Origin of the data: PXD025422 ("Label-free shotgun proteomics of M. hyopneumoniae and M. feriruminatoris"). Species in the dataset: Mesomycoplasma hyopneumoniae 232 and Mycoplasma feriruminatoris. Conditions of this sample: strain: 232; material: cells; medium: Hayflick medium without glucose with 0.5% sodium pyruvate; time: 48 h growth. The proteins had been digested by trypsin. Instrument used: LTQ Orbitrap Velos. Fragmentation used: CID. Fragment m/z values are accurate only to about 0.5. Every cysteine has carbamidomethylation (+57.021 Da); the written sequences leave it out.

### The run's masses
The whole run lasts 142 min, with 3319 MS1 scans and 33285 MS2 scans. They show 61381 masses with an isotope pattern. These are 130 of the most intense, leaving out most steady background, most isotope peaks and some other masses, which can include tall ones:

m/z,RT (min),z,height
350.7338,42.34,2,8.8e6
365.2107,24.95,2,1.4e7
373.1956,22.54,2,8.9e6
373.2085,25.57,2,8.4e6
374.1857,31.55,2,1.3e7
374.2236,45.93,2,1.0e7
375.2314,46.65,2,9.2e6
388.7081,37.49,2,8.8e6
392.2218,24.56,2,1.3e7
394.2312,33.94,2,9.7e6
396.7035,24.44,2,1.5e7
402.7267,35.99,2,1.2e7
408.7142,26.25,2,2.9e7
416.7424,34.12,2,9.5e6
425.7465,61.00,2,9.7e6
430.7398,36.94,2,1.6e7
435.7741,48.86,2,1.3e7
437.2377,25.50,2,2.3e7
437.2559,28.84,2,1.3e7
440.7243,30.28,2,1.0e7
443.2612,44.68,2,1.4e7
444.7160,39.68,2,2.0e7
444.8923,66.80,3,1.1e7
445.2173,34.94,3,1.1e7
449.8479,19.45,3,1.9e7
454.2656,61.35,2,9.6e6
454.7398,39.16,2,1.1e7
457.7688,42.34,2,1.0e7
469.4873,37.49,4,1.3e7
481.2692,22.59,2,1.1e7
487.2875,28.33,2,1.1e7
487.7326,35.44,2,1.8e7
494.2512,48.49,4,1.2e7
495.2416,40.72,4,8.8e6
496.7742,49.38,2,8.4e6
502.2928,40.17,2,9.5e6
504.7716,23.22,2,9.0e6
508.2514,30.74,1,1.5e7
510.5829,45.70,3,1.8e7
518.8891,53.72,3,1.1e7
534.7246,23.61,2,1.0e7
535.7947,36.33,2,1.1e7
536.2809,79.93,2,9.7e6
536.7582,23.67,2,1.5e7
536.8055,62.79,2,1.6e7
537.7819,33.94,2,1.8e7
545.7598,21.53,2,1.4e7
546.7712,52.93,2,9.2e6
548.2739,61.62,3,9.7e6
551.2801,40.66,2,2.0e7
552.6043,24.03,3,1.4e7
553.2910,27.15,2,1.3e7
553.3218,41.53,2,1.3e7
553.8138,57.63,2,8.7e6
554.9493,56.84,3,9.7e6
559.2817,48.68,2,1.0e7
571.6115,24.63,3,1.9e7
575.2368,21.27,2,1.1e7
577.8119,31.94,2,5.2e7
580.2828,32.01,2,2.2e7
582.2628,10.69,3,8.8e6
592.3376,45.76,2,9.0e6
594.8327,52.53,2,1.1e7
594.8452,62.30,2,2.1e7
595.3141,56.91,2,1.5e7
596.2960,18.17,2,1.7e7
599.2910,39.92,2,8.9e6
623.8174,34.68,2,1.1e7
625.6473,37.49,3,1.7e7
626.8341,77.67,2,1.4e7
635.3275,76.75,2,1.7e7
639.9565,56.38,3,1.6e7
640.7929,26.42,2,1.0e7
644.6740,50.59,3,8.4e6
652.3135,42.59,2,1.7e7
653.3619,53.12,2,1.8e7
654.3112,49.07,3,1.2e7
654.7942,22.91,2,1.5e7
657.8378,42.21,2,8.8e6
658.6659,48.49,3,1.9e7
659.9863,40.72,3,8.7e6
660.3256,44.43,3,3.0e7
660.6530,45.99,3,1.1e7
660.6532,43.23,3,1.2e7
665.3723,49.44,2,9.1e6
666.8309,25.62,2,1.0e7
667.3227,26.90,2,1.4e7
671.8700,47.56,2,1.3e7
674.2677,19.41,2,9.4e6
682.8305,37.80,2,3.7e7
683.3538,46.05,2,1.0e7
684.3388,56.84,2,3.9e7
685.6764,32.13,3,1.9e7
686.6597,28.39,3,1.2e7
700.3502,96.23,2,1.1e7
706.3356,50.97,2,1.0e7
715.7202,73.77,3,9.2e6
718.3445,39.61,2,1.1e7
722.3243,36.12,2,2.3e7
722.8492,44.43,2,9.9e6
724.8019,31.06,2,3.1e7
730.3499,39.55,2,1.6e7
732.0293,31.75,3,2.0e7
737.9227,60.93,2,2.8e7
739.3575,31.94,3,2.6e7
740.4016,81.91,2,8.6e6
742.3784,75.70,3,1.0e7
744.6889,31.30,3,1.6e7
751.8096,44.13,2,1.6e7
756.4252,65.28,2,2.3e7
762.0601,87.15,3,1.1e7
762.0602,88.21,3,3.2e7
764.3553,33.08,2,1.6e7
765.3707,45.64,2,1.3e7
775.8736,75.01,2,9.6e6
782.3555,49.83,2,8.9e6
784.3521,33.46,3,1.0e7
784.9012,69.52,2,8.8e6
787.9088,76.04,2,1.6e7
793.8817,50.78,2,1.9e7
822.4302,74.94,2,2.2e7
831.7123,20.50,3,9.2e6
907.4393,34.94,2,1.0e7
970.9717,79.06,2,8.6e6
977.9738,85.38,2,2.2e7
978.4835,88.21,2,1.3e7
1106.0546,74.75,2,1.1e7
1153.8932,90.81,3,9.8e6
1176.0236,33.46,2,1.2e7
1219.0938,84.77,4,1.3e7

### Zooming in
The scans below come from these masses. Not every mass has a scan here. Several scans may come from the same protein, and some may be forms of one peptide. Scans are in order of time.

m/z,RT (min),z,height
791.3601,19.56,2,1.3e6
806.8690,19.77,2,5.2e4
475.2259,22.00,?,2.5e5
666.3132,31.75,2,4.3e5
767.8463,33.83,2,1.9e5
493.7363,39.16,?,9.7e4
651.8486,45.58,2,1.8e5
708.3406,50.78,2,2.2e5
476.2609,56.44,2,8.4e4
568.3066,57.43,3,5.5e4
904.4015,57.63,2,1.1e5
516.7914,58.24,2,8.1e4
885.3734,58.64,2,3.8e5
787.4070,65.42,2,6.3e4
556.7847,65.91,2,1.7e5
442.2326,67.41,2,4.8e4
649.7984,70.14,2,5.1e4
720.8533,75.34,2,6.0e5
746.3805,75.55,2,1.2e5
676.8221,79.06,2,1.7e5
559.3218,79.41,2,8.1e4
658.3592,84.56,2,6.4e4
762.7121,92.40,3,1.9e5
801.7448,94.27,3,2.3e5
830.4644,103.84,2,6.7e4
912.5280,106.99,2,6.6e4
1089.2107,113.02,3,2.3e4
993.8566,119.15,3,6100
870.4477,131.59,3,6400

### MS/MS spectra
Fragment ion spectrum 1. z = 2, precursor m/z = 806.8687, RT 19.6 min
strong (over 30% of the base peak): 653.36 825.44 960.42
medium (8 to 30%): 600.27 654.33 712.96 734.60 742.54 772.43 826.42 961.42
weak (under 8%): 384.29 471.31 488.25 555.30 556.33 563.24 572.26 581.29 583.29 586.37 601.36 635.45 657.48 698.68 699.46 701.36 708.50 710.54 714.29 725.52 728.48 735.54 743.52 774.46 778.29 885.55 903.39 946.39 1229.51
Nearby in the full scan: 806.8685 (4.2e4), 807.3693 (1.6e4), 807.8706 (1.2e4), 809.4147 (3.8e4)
Interpretation: not identified

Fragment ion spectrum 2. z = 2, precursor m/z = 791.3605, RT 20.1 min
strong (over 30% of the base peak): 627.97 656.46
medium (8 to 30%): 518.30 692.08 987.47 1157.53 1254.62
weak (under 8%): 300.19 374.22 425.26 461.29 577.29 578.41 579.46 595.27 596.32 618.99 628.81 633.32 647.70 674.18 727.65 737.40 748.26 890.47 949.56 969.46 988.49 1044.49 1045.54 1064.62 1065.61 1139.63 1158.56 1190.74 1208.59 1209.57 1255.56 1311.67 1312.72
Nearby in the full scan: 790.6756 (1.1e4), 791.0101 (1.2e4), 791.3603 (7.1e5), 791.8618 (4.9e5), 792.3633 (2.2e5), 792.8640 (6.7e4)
Interpretation: no confident match

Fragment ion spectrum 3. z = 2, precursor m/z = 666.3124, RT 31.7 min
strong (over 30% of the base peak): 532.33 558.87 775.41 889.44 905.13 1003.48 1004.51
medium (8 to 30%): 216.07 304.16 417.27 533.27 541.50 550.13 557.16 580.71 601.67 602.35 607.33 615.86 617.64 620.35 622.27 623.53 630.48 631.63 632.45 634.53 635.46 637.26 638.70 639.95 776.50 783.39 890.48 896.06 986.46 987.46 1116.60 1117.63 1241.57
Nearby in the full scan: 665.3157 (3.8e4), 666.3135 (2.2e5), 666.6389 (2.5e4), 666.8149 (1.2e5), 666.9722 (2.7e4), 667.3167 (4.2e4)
Interpretation: TNINNNEDLER
Confidence: 99%
Competing matches: none found
Assignments:
b(2)	216.07
y(2)	304.16
y(3)	417.27
y(4)	532.33
y(4) M+1	533.27
b(5)	557.16
y(9)++	558.87
y(10)++	615.86
y(6)	775.41
y(6) M+1	776.50
b(7)-NH3	783.39
y(7)	889.44
y(7) M+1	890.48
y(8)-NH3	986.46
y(8)-NH3 M+1	987.46
y(8)	1003.48
y(8) M+1	1004.51
y(9)	1116.60
y(9) M+1	1117.63

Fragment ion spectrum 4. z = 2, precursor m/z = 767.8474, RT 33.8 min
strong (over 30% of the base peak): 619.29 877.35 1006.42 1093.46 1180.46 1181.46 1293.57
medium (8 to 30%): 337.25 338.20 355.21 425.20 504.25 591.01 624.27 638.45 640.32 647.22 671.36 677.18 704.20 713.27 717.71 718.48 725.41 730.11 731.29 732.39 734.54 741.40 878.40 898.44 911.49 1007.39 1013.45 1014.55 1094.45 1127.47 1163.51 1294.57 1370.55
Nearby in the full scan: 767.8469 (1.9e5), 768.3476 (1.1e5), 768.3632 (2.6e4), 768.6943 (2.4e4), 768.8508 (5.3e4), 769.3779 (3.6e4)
Interpretation: QLISSEEEDNNEK
Confidence: 99%
Competing matches: none found
Assignments:
b(3)-H2O	337.25
b(3)-NH3	338.20
b(3)	355.21
b(4)-NH3	425.20
y(4)	504.25
y(10)++	591.01
y(5)	619.29
y(11)-H2O++	638.45
b(6)-H2O	640.32
y(11)++	647.22
y(6)-NH3	731.29
y(7)	877.35
y(7) M+1	878.40
b(8)-H2O	898.44
y(8)	1006.42
y(8) M+1	1007.39
b(9)-H2O	1013.45
b(9)-H2O M+1	1014.55
y(9)	1093.46
y(9) M+1	1094.45
b(10)-H2O	1127.47
y(10)-NH3	1163.51
y(10)	1180.46
y(10) M+1	1181.46
y(11)	1293.57
y(11) M+1	1294.57
b(12)-H2O	1370.55

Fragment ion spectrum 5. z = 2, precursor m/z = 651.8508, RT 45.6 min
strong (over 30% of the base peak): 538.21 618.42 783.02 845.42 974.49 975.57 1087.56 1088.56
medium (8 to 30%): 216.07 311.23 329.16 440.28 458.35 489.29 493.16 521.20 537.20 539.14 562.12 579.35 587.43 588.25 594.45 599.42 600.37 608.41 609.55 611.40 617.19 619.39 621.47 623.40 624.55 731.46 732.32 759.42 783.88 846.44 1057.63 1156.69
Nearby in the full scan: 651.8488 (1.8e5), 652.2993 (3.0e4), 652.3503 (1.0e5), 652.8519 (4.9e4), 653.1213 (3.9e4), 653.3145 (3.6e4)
Interpretation: SKIENLENEVK
Confidence: 99%
Competing matches: none found
Assignments:
b(2)	216.07
b(3)-H2O	311.23
b(3)	329.16
b(4)-H2O	440.28
b(4)	458.35
y(4)	489.29
y(10)++	608.41
y(5)	618.42
y(5) M+1	619.39
y(6)	731.46
y(6) M+1	732.32
y(7)	845.42
y(7) M+1	846.44
y(8)	974.49
y(8) M+1	975.57
b(9)	1057.63
y(9)	1087.56
y(9) M+1	1088.56
b(10)	1156.69

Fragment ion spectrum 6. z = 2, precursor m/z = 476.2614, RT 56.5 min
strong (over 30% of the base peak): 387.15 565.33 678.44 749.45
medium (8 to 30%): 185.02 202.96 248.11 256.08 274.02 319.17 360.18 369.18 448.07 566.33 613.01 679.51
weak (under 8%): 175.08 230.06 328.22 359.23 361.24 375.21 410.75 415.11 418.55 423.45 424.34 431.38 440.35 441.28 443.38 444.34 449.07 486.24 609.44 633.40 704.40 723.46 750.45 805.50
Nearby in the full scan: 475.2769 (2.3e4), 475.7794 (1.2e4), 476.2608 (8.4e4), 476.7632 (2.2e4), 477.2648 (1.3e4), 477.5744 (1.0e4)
Interpretation: DSALVFATK
Confidence: 99%
Competing matches: none found
Assignments:
a(2)	175.08
b(2)-H2O	185.02
b(2)	202.96
y(2)-H2O	230.06
y(2)	248.11
b(3)-H2O	256.08
b(3)	274.02
y(3)	319.17
a(4)	359.23
b(4)-H2O	369.18
y(7)++	375.21
b(4)	387.15
b(5)	486.24
y(5)	565.33
y(5) M+1	566.33
b(6)	633.40
y(6)	678.44
y(6) M+1	679.51
b(7)	704.40
y(7)	749.45
y(7) M+1	750.45
b(8)	805.50

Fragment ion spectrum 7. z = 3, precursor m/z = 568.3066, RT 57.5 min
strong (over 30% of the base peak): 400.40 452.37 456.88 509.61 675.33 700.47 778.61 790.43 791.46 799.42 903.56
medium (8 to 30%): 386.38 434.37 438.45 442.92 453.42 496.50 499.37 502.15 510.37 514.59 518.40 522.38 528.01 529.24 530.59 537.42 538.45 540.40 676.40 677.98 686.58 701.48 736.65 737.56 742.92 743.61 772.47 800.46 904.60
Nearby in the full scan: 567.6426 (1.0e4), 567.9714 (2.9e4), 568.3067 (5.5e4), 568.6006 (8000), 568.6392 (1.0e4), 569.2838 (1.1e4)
Interpretation: KQEISNVLDESQIAK isolated at M+1
Confidence: 99%
Competing matches: none found
Assignments:
b(7)++	400.40
y(8)++	452.37
b(8)++	456.88
b(4)	499.37
y(9)++	502.15
b(9)++	514.59
y(6)	675.33
y(6) M+1	676.40
b(12)++	686.58
b(6)	700.47
b(6) M+1	701.48
b(13)++	742.92
y(7)-H2O	772.47
b(14)++	778.61
y(7)	790.43
y(7) M+1	791.46
b(7)	799.42
b(7) M+1	800.46
y(8)	903.56
y(8) M+1	904.60

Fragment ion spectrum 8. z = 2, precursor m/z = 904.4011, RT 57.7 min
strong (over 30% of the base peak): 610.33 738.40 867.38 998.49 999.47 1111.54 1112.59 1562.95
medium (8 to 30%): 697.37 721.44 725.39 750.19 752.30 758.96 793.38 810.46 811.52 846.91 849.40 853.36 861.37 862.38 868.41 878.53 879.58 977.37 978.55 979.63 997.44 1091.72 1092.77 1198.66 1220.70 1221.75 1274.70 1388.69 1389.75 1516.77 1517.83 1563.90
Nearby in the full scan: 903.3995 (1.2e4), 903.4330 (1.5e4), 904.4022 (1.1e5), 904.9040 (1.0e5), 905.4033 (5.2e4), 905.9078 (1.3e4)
Interpretation: YQQNYLMEQGDYQK
Confidence: 99%
Competing matches: none found
Assignments:
y(5)	610.33
b(5)	697.37
y(6)-NH3	721.44
y(6)	738.40
y(12)++	758.96
b(6)-NH3	793.38
b(6)	810.46
y(7)-H2O	849.40
y(7)	867.38
y(7) M+1	868.41
y(8)	998.49
y(8) M+1	999.47
y(9)	1111.54
y(9) M+1	1112.59
b(9)	1198.66
y(10)	1274.70
y(11)	1388.69
y(11) M+1	1389.75
y(12)	1516.77
y(12) M+1	1517.83

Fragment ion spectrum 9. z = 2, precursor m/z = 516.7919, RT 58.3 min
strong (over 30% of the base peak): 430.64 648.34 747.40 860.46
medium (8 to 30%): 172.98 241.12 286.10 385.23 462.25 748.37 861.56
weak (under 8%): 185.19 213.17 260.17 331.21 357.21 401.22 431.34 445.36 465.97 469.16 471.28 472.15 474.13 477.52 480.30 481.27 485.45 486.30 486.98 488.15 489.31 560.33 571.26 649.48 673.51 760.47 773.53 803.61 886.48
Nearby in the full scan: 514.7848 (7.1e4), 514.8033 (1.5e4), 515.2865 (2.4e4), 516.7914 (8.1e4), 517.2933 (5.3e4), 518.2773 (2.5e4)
Interpretation: TAIVEGMALK
Confidence: 99%
Competing matches: none found
Assignments:
b(2)	172.98
y(2)	260.17
b(3)	286.10
y(3)	331.21
a(4)	357.21
b(4)	385.23
y(8)++	430.64
y(4)	462.25
b(6)	571.26
y(6)	648.34
y(6) M+1	649.48
y(7)	747.40
y(7) M+1	748.37
y(8)	860.46
y(8) M+1	861.56
b(9)	886.48

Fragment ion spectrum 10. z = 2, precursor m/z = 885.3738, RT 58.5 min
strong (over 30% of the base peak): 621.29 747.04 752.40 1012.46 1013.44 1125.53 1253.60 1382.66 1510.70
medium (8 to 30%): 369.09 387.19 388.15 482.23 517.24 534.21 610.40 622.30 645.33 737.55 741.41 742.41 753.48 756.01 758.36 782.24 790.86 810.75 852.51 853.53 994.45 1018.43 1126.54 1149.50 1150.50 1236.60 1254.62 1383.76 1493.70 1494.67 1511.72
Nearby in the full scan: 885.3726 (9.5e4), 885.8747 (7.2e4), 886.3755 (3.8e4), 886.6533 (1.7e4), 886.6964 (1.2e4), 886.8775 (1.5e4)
Interpretation: MQQEQLEMMSEEEK
Confidence: 99%
Competing matches: none found
Assignments:
y(3)-H2O	387.19
b(4)	517.24
y(4)	534.21
y(5)	621.29
y(5) M+1	622.30
b(5)	645.33
b(6)-NH3	741.41
y(12)-H2O++	747.04
y(6)	752.40
y(6) M+1	753.48
y(12)++	756.01
b(6)	758.36
y(8)-H2O	994.45
y(8)	1012.46
y(8) M+1	1013.44
b(8)	1018.43
y(9)	1125.53
y(9) M+1	1126.54
b(9)	1149.50
b(9) M+1	1150.50
b(10)	1236.60
y(10)	1253.60
y(10) M+1	1254.62
y(11)	1382.66
y(11) M+1	1383.76
y(12)-NH3	1493.70
b(12)	1494.67
y(12)	1510.70
y(12) M+1	1511.72

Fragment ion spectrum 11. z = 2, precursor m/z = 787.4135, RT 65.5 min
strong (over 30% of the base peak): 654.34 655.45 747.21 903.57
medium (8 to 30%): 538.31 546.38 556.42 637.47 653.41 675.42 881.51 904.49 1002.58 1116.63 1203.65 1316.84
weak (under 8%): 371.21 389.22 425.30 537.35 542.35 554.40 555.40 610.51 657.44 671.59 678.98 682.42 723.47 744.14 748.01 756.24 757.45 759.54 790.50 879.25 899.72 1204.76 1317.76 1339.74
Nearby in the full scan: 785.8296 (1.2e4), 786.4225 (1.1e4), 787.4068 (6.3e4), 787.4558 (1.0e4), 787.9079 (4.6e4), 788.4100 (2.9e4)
Interpretation: QEISNVLDESQIAK
Confidence: 90%
Competing matches: none found
Assignments:
b(3)	371.21
y(5)	546.38
b(5)-H2O	554.40
b(5)-NH3	555.40
b(6)-H2O	653.41
b(6)-NH3	654.34
y(6)-H2O	657.44
y(6)	675.42
y(13)++	723.47
y(7)	790.50
b(8)-H2O	881.51
y(8)	903.57
y(8) M+1	904.49
y(9)	1002.58
y(10)	1116.63
y(11)	1203.65
y(11) M+1	1204.76
y(12)	1316.84
y(12) M+1	1317.76
b(12)-NH3	1339.74

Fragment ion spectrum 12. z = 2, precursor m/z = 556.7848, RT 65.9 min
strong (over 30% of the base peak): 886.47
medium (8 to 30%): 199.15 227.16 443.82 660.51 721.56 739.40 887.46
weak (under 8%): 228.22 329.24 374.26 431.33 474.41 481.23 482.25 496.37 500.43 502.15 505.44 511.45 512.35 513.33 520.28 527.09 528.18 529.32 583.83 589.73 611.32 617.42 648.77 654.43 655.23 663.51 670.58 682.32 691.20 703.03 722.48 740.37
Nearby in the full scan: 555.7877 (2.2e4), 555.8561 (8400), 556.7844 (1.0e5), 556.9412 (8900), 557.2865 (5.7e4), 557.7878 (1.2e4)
Interpretation: LIFGADYADK
Confidence: 99%
Competing matches: none found
Assignments:
a(2)	199.15
b(2)	227.16
b(3)	374.26
y(8)++	443.82
y(4)	496.37
y(9)++	500.43
y(5)	611.32
y(6)	682.32
y(7)	739.40
y(7) M+1	740.37
y(8)	886.47
y(8) M+1	887.46

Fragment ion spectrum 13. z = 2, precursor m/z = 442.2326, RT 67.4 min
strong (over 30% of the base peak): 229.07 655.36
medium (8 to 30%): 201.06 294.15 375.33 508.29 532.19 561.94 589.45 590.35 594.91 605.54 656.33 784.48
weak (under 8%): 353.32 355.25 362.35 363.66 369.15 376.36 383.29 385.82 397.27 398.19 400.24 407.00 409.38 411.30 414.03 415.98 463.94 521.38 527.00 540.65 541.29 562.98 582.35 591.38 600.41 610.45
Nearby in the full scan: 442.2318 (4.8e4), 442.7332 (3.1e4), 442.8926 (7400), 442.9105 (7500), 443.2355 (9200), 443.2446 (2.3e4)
Interpretation: VEFVDFK
Confidence: 99%
Competing matches: none found
Assignments:
a(2)	201.06
b(2)	229.07
y(2)	294.15
y(3)	409.38
y(4)	508.29
b(5)	590.35
b(5) M+1	591.38
y(5)	655.36
y(5) M+1	656.33
y(6)	784.48

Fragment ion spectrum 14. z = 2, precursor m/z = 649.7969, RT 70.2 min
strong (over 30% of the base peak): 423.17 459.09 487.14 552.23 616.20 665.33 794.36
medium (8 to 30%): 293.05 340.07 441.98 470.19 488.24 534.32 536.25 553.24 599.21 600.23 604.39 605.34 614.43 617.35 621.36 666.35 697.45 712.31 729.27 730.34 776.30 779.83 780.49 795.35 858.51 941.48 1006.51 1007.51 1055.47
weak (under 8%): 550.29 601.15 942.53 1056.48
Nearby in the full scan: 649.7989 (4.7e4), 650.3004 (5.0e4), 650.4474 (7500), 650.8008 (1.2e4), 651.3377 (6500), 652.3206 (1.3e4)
Interpretation: ENNFEIEFEK
Confidence: 99%
Competing matches: none found
Assignments:
b(3)-H2O	340.07
y(3)	423.17
b(4)-H2O	487.14
y(4)-H2O	534.32
y(4)	552.23
y(4) M+1	553.24
b(5)-H2O	616.20
b(5)-H2O M+1	617.35
y(5)	665.33
y(5) M+1	666.35
b(6)-H2O	729.27
b(6)-H2O M+1	730.34
y(6)	794.36
y(6) M+1	795.35
y(7)	941.48
y(7) M+1	942.53
y(8)	1055.47
y(8) M+1	1056.48

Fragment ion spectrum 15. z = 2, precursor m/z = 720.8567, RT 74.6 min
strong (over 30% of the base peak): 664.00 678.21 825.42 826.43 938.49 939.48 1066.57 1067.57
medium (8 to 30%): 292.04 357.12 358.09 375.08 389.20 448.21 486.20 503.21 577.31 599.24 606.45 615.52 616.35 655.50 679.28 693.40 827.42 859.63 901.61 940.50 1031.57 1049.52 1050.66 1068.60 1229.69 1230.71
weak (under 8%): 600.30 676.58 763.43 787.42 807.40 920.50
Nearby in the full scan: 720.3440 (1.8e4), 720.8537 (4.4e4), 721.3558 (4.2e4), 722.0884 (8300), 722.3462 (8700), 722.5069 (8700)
Interpretation: NPYQIFTEEATK
Confidence: 99%
Competing matches: none found
Assignments:
b(3)-H2O	357.12
b(3)	375.08
y(4)	448.21
b(4)-NH3	486.20
b(4)	503.21
y(5)	577.31
b(5)-NH3	599.24
b(5)-NH3 M+1	600.30
y(10)-H2O++	606.45
y(10)++	615.52
b(5)	616.35
y(11)++	664.00
y(6)	678.21
y(6) M+1	679.28
b(6)	763.43
y(7)-H2O	807.40
y(7)	825.42
y(7) M+1	826.43
y(8)-H2O	920.50
y(8)	938.49
y(8) M+1	939.48
y(9)-NH3	1049.52
y(9)-NH3 M+1	1050.66
y(9)	1066.57
y(9) M+1	1067.57
y(10)	1229.69
y(10) M+1	1230.71

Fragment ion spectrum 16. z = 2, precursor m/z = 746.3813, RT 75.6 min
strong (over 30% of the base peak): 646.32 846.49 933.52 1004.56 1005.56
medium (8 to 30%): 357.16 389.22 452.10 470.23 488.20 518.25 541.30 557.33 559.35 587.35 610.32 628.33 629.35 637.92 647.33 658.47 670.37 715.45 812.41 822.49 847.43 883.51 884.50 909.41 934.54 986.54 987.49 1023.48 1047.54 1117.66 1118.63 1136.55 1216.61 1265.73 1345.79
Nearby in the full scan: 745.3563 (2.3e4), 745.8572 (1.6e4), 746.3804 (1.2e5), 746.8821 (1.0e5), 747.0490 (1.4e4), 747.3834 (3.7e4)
Interpretation: SASEIASLSQELEK
Confidence: 98%
Competing matches: none found
Assignments:
b(4)-H2O	357.16
y(3)	389.22
b(5)-H2O	470.23
b(5)	488.20
y(4)	518.25
b(6)-H2O	541.30
b(6)	559.35
b(7)-H2O or y(5)-H2O	628.33
y(5) or b(7)	646.32
y(12)-H2O++	658.47
y(6)-H2O	715.45
y(7)	846.49
y(7) M+1	847.43
y(8)	933.52
y(8) M+1	934.54
y(9)-H2O	986.54
y(9)	1004.56
y(9) M+1	1005.56
y(10)	1117.66
y(10) M+1	1118.63
b(12)	1216.61
b(13)	1345.79

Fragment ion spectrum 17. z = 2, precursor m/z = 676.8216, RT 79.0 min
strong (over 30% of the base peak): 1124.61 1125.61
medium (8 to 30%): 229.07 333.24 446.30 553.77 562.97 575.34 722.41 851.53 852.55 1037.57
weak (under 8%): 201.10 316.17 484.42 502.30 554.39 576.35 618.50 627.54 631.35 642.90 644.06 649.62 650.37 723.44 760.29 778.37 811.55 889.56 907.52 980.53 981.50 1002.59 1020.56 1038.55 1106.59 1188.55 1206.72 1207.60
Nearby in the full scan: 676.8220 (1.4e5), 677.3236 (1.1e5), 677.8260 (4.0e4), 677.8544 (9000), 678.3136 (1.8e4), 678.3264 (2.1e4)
Interpretation: VESGEEFELWK
Confidence: 99%
Competing matches: none found
Assignments:
a(2)	201.10
b(2)	229.07
b(3)	316.17
y(2)	333.24
y(3)	446.30
b(5)	502.30
y(9)-H2O++	553.77
y(9)++	562.97
y(4)	575.34
y(4) M+1	576.35
y(10)++	627.54
b(6)	631.35
y(5)	722.41
y(5) M+1	723.44
b(7)-H2O	760.29
b(7)	778.37
y(6)	851.53
y(6) M+1	852.55
b(8)-H2O	889.56
b(8)	907.52
y(7)	980.53
y(7) M+1	981.50
b(9)-H2O	1002.59
y(8)	1037.57
y(8) M+1	1038.55
y(9)-H2O	1106.59
y(9)	1124.61
y(9) M+1	1125.61
b(10)-H2O	1188.55
b(10)	1206.72
b(10) M+1	1207.60

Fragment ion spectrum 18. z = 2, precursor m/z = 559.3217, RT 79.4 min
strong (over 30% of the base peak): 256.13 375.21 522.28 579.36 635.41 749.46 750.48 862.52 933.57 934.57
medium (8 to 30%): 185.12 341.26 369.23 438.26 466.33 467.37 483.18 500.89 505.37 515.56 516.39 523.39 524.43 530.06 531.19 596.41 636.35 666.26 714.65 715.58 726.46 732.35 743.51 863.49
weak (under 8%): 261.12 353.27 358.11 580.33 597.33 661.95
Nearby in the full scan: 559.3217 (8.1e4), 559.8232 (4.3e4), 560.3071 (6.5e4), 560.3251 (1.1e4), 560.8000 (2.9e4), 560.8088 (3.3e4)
Interpretation: ALALNLFNNK
Confidence: 99%
Competing matches: none found
Assignments:
b(2)	185.12
b(3)	256.13
y(2)	261.12
a(4)	341.26
y(3)-NH3	358.11
b(4)	369.23
y(3)	375.21
b(5)-NH3	466.33
b(5)	483.18
y(4)	522.28
y(4) M+1	523.39
b(6)-NH3	579.36
b(6)-NH3 M+1	580.33
b(6)	596.41
b(6) M+1	597.33
y(5)	635.41
y(5) M+1	636.35
b(7)-NH3	726.46
y(6)-NH3	732.35
b(7)	743.51
y(6)	749.46
y(6) M+1	750.48
y(7)	862.52
y(7) M+1	863.49
y(8)	933.57
y(8) M+1	934.57

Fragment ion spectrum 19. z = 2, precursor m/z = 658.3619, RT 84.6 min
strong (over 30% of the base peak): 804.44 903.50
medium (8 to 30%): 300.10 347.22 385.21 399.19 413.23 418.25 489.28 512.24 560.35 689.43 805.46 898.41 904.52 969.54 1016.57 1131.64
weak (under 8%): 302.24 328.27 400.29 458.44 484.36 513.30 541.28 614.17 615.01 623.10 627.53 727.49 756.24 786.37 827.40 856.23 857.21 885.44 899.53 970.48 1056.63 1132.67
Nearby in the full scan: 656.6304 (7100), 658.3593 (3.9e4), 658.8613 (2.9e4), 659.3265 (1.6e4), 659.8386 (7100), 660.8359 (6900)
Interpretation: AIDLVDEAAASLK
Confidence: 99%
Competing matches: none found
Assignments:
b(3)	300.10
y(3)	347.22
a(4)	385.21
b(4)	413.23
y(4)	418.25
a(5)	484.36
y(5)	489.28
b(5)	512.24
b(5) M+1	513.30
y(6)	560.35
b(6)	627.53
y(7)	689.43
b(7)	756.24
y(8)-H2O	786.37
y(8)	804.44
y(8) M+1	805.46
b(8)	827.40
y(9)-H2O	885.44
b(9)	898.41
b(9) M+1	899.53
y(9)	903.50
y(9) M+1	904.52
b(10)	969.54
b(10) M+1	970.48
y(10)	1016.57
b(11)	1056.63
y(11)	1131.64
y(11) M+1	1132.67

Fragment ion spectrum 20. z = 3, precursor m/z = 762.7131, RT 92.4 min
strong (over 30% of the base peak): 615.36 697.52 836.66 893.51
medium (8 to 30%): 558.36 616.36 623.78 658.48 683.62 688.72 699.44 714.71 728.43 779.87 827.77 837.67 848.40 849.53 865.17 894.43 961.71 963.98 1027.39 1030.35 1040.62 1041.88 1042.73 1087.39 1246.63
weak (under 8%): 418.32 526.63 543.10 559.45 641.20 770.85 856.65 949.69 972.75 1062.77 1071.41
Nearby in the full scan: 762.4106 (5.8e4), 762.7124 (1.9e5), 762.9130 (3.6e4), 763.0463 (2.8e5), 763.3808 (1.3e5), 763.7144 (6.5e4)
Interpretation: INDESRPISSFFFMGPTGVGK
Confidence: 99%
Competing matches: none found
Assignments:
y(6)	558.36
y(6) M+1	559.45
y(7)	615.36
y(7) M+1	616.36
b(11)++	623.78
b(12)++	697.52
y(8)-H2O	728.43
b(13)++	770.85
b(14)++	836.66
b(15)++	865.17
y(9)	893.51
y(9) M+1	894.43
y(18)++	972.75
y(19)++	1030.35
y(10)	1040.62
b(19)++	1041.88
y(20)++	1087.39
b(11)	1246.63

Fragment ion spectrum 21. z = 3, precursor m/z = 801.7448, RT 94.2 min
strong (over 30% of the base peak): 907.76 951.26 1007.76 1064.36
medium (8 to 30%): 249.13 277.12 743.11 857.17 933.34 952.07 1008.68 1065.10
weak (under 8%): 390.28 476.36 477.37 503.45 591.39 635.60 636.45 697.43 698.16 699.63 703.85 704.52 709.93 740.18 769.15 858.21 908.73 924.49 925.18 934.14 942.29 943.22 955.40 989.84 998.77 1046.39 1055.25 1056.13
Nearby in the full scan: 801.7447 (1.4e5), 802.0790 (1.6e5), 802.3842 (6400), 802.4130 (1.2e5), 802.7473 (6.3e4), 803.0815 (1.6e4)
Interpretation: YIILSTLDSQWQNHIDTIDK
Confidence: 99%
Competing matches: none found
Assignments:
a(2)	249.13
b(2)	277.12
b(3)	390.28
y(4)	476.36
b(4)	503.45
y(5)	591.39
y(10)++	635.60
y(11)++	699.63
y(6)	704.52
y(18)+++	709.93
y(12)++	743.11
y(14)++	857.17
y(15)++	907.76
y(16)++	951.26
y(8)	955.40
y(17)++	1007.76
y(18)++	1064.36

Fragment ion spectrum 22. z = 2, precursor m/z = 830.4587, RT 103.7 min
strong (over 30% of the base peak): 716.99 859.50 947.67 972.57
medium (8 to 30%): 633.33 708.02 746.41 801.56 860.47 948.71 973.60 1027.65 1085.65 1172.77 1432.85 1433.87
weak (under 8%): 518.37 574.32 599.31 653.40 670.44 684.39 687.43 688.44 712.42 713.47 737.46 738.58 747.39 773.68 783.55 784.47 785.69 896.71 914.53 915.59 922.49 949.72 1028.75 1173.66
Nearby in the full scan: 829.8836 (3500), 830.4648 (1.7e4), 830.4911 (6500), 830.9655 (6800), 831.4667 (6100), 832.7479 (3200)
Interpretation: LNPYSIILLDEIEK
Confidence: 90%
Competing matches: none found
Assignments:
y(4)	518.37
y(5)	633.33
b(6)-H2O	670.44
b(6)	688.44
y(12)-H2O++	708.02
y(12)++	716.99
y(6)	746.41
y(6) M+1	747.39
b(7)-H2O	783.55
b(7)-NH3	784.47
b(7)	801.56
y(7)	859.50
y(7) M+1	860.47
b(8)	914.53
b(8) M+1	915.59
y(8)	972.57
y(8) M+1	973.60
b(9)	1027.65
b(9) M+1	1028.75
y(9)	1085.65
y(10)	1172.77
y(10) M+1	1173.66
y(12)	1432.85
y(12) M+1	1433.87

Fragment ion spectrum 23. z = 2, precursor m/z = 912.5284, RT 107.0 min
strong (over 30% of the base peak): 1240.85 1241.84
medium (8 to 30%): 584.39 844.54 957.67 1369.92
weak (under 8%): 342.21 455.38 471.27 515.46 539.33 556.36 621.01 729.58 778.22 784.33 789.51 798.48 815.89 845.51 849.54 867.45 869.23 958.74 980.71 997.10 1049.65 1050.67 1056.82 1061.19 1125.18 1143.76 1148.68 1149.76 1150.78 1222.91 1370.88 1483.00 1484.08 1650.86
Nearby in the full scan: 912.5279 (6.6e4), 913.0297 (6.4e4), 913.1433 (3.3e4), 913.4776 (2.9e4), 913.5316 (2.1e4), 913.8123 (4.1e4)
Interpretation: VEILEPSVIDTINILR
Confidence: 99%
Competing matches: none found
Assignments:
b(3)	342.21
b(4)	455.38
y(4)	515.46
a(5)	556.36
b(5)	584.39
y(11)++	621.01
y(6)	729.58
y(14)++	798.48
y(7)	844.54
y(7) M+1	845.51
b(8)-H2O	849.54
b(8)	867.45
y(8)	957.67
y(8) M+1	958.74
b(9)	980.71
y(9)	1056.82
y(10)	1143.76
y(11)-H2O	1222.91
y(11)	1240.85
y(11) M+1	1241.84
y(12)	1369.92
y(12) M+1	1370.88
y(13)	1483.00
y(13) M+1	1484.08

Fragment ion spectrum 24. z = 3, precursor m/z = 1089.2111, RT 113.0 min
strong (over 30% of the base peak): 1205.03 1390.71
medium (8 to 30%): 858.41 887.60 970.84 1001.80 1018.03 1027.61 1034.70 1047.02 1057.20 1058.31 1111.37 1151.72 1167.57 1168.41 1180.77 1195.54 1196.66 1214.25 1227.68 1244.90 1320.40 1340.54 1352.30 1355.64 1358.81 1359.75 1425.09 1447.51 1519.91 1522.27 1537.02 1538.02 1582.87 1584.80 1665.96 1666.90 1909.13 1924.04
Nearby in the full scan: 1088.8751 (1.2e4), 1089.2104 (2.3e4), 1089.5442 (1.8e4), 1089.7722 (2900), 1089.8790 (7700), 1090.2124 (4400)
Interpretation: NLIQEQNLEIVEIEEIEEEIQN(+0.98)ENPQK
Confidence: 10%
Competing matches: NLIQEQNLEIVEIEEIEEEIQNENPQK isolated at M+1 (10%); NLIQEQN(+0.98)LEIVEIEEIEEEIQNENPQK (10%); N(+0.98)LIQEQNLEIVEIEEIEEEIQNENPQK (10%)
Assignments (first sequence):
y(7)	858.41
b(10) or b(20)-H2O++	1195.54
b(20)++	1205.03
y(11)	1358.81
y(11) M+1	1359.75
b(23)++	1390.71
y(25)++	1519.91
b(13)	1537.02
b(13) M+1	1538.02
b(14)	1665.96

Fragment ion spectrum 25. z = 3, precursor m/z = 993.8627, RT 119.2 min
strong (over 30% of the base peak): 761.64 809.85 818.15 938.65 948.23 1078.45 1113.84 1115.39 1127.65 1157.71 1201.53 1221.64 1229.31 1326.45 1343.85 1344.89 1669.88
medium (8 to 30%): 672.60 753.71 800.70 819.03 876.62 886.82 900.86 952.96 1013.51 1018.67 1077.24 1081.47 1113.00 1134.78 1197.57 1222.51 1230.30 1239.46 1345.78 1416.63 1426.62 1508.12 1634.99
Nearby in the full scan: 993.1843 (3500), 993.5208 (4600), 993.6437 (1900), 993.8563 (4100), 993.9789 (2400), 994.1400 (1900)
Interpretation: ITHFNFGQIGIENYPIEQLNEFLIK isolated at M+2
Confidence: 70%
Competing matches: ITHFNFGQIGIENYPIEQ(+0.98)LNEFLIK isolated at M+1 (5%)
The 1 Da shift has two readings: isotope or deamidation.
Assignments (first sequence):
y(11)++	672.60
b(14)++	818.15
y(7)	876.62
y(18)++	1081.47
b(10)	1115.39
y(11)	1343.85
b(24)++	1416.63
b(14)	1634.99

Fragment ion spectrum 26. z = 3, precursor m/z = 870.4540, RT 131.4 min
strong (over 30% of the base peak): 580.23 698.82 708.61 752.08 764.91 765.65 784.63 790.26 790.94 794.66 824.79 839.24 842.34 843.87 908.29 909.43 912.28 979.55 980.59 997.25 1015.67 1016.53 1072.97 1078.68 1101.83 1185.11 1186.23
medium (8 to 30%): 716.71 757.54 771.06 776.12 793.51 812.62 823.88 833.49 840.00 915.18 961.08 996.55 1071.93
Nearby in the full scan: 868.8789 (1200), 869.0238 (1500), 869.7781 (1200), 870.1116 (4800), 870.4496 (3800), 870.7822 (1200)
Interpretation: no reliable match

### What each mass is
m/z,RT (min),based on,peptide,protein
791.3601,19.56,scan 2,not assigned,-
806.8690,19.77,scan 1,not assigned,-
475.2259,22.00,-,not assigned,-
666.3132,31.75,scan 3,TNINNNEDLER,secA
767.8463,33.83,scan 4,QLISSEEEDNNEK,secA
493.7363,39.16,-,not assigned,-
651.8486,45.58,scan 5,SKIENLENEVK,clpB
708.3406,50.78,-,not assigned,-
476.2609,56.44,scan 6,DSALVFATK,clpB
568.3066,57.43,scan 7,KQEISNVLDESQIAK isolated at M+1,clpB
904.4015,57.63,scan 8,YQQNYLMEQGDYQK,clpB
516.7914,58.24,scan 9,TAIVEGMALK,clpB
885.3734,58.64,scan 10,MQQEQLEMMSEEEK,secA
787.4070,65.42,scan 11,QEISNVLDESQIAK,clpB
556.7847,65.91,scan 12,LIFGADYADK,secA
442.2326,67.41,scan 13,VEFVDFK,secA
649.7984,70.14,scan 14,ENNFEIEFEK,clpB
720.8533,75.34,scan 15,NPYQIFTEEATK,secA
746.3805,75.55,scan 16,SASEIASLSQELEK,clpB
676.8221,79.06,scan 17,VESGEEFELWK,secA
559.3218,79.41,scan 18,ALALNLFNNK,clpB
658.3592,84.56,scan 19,AIDLVDEAAASLK,clpB
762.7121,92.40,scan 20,INDESRPISSFFFMGPTGVGK,clpB
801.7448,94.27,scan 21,YIILSTLDSQWQNHIDTIDK,secA
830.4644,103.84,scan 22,LNPYSIILLDEIEK,clpB
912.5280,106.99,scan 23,VEILEPSVIDTINILR,clpB
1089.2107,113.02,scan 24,NLIQEQNLEIVEIEEIEEEIQN(+0.98)ENPQK (only a guess),"secA, if the peptide is right"
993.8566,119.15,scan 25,ITHFNFGQIGIENYPIEQLNEFLIK isolated at M+2 (uncertain),"secA, if the peptide is right"
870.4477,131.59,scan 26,not assigned,-

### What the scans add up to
- Scans 3, 4, 10, 12, 13, 15, 17 and 21: 8 peptides of Protein translocase subunit SecA (secA, Q601A7, Mesomycoplasma hyopneumoniae). These scans cover residues 713-732, 746-757, 845-855, 880-893, 921-927 and 936-969 of its 983 residues. Scans 24 and 25 may belong here too.
- Scans 5, 6, 7, 8, 9, 11, 14, 16, 18, 19, 20, 22 and 23: 13 peptides of ATP-dependent serine proteinase, heat shock protein (clpB, Q601C4, Mesomycoplasma hyopneumoniae). These scans cover residues 60-69, 184-199, 215-223, 238-250, 287-297, 309-322, 325-338, 361-375, 428-448, 454-463, 505-518 and 620-629 of its 692 residues.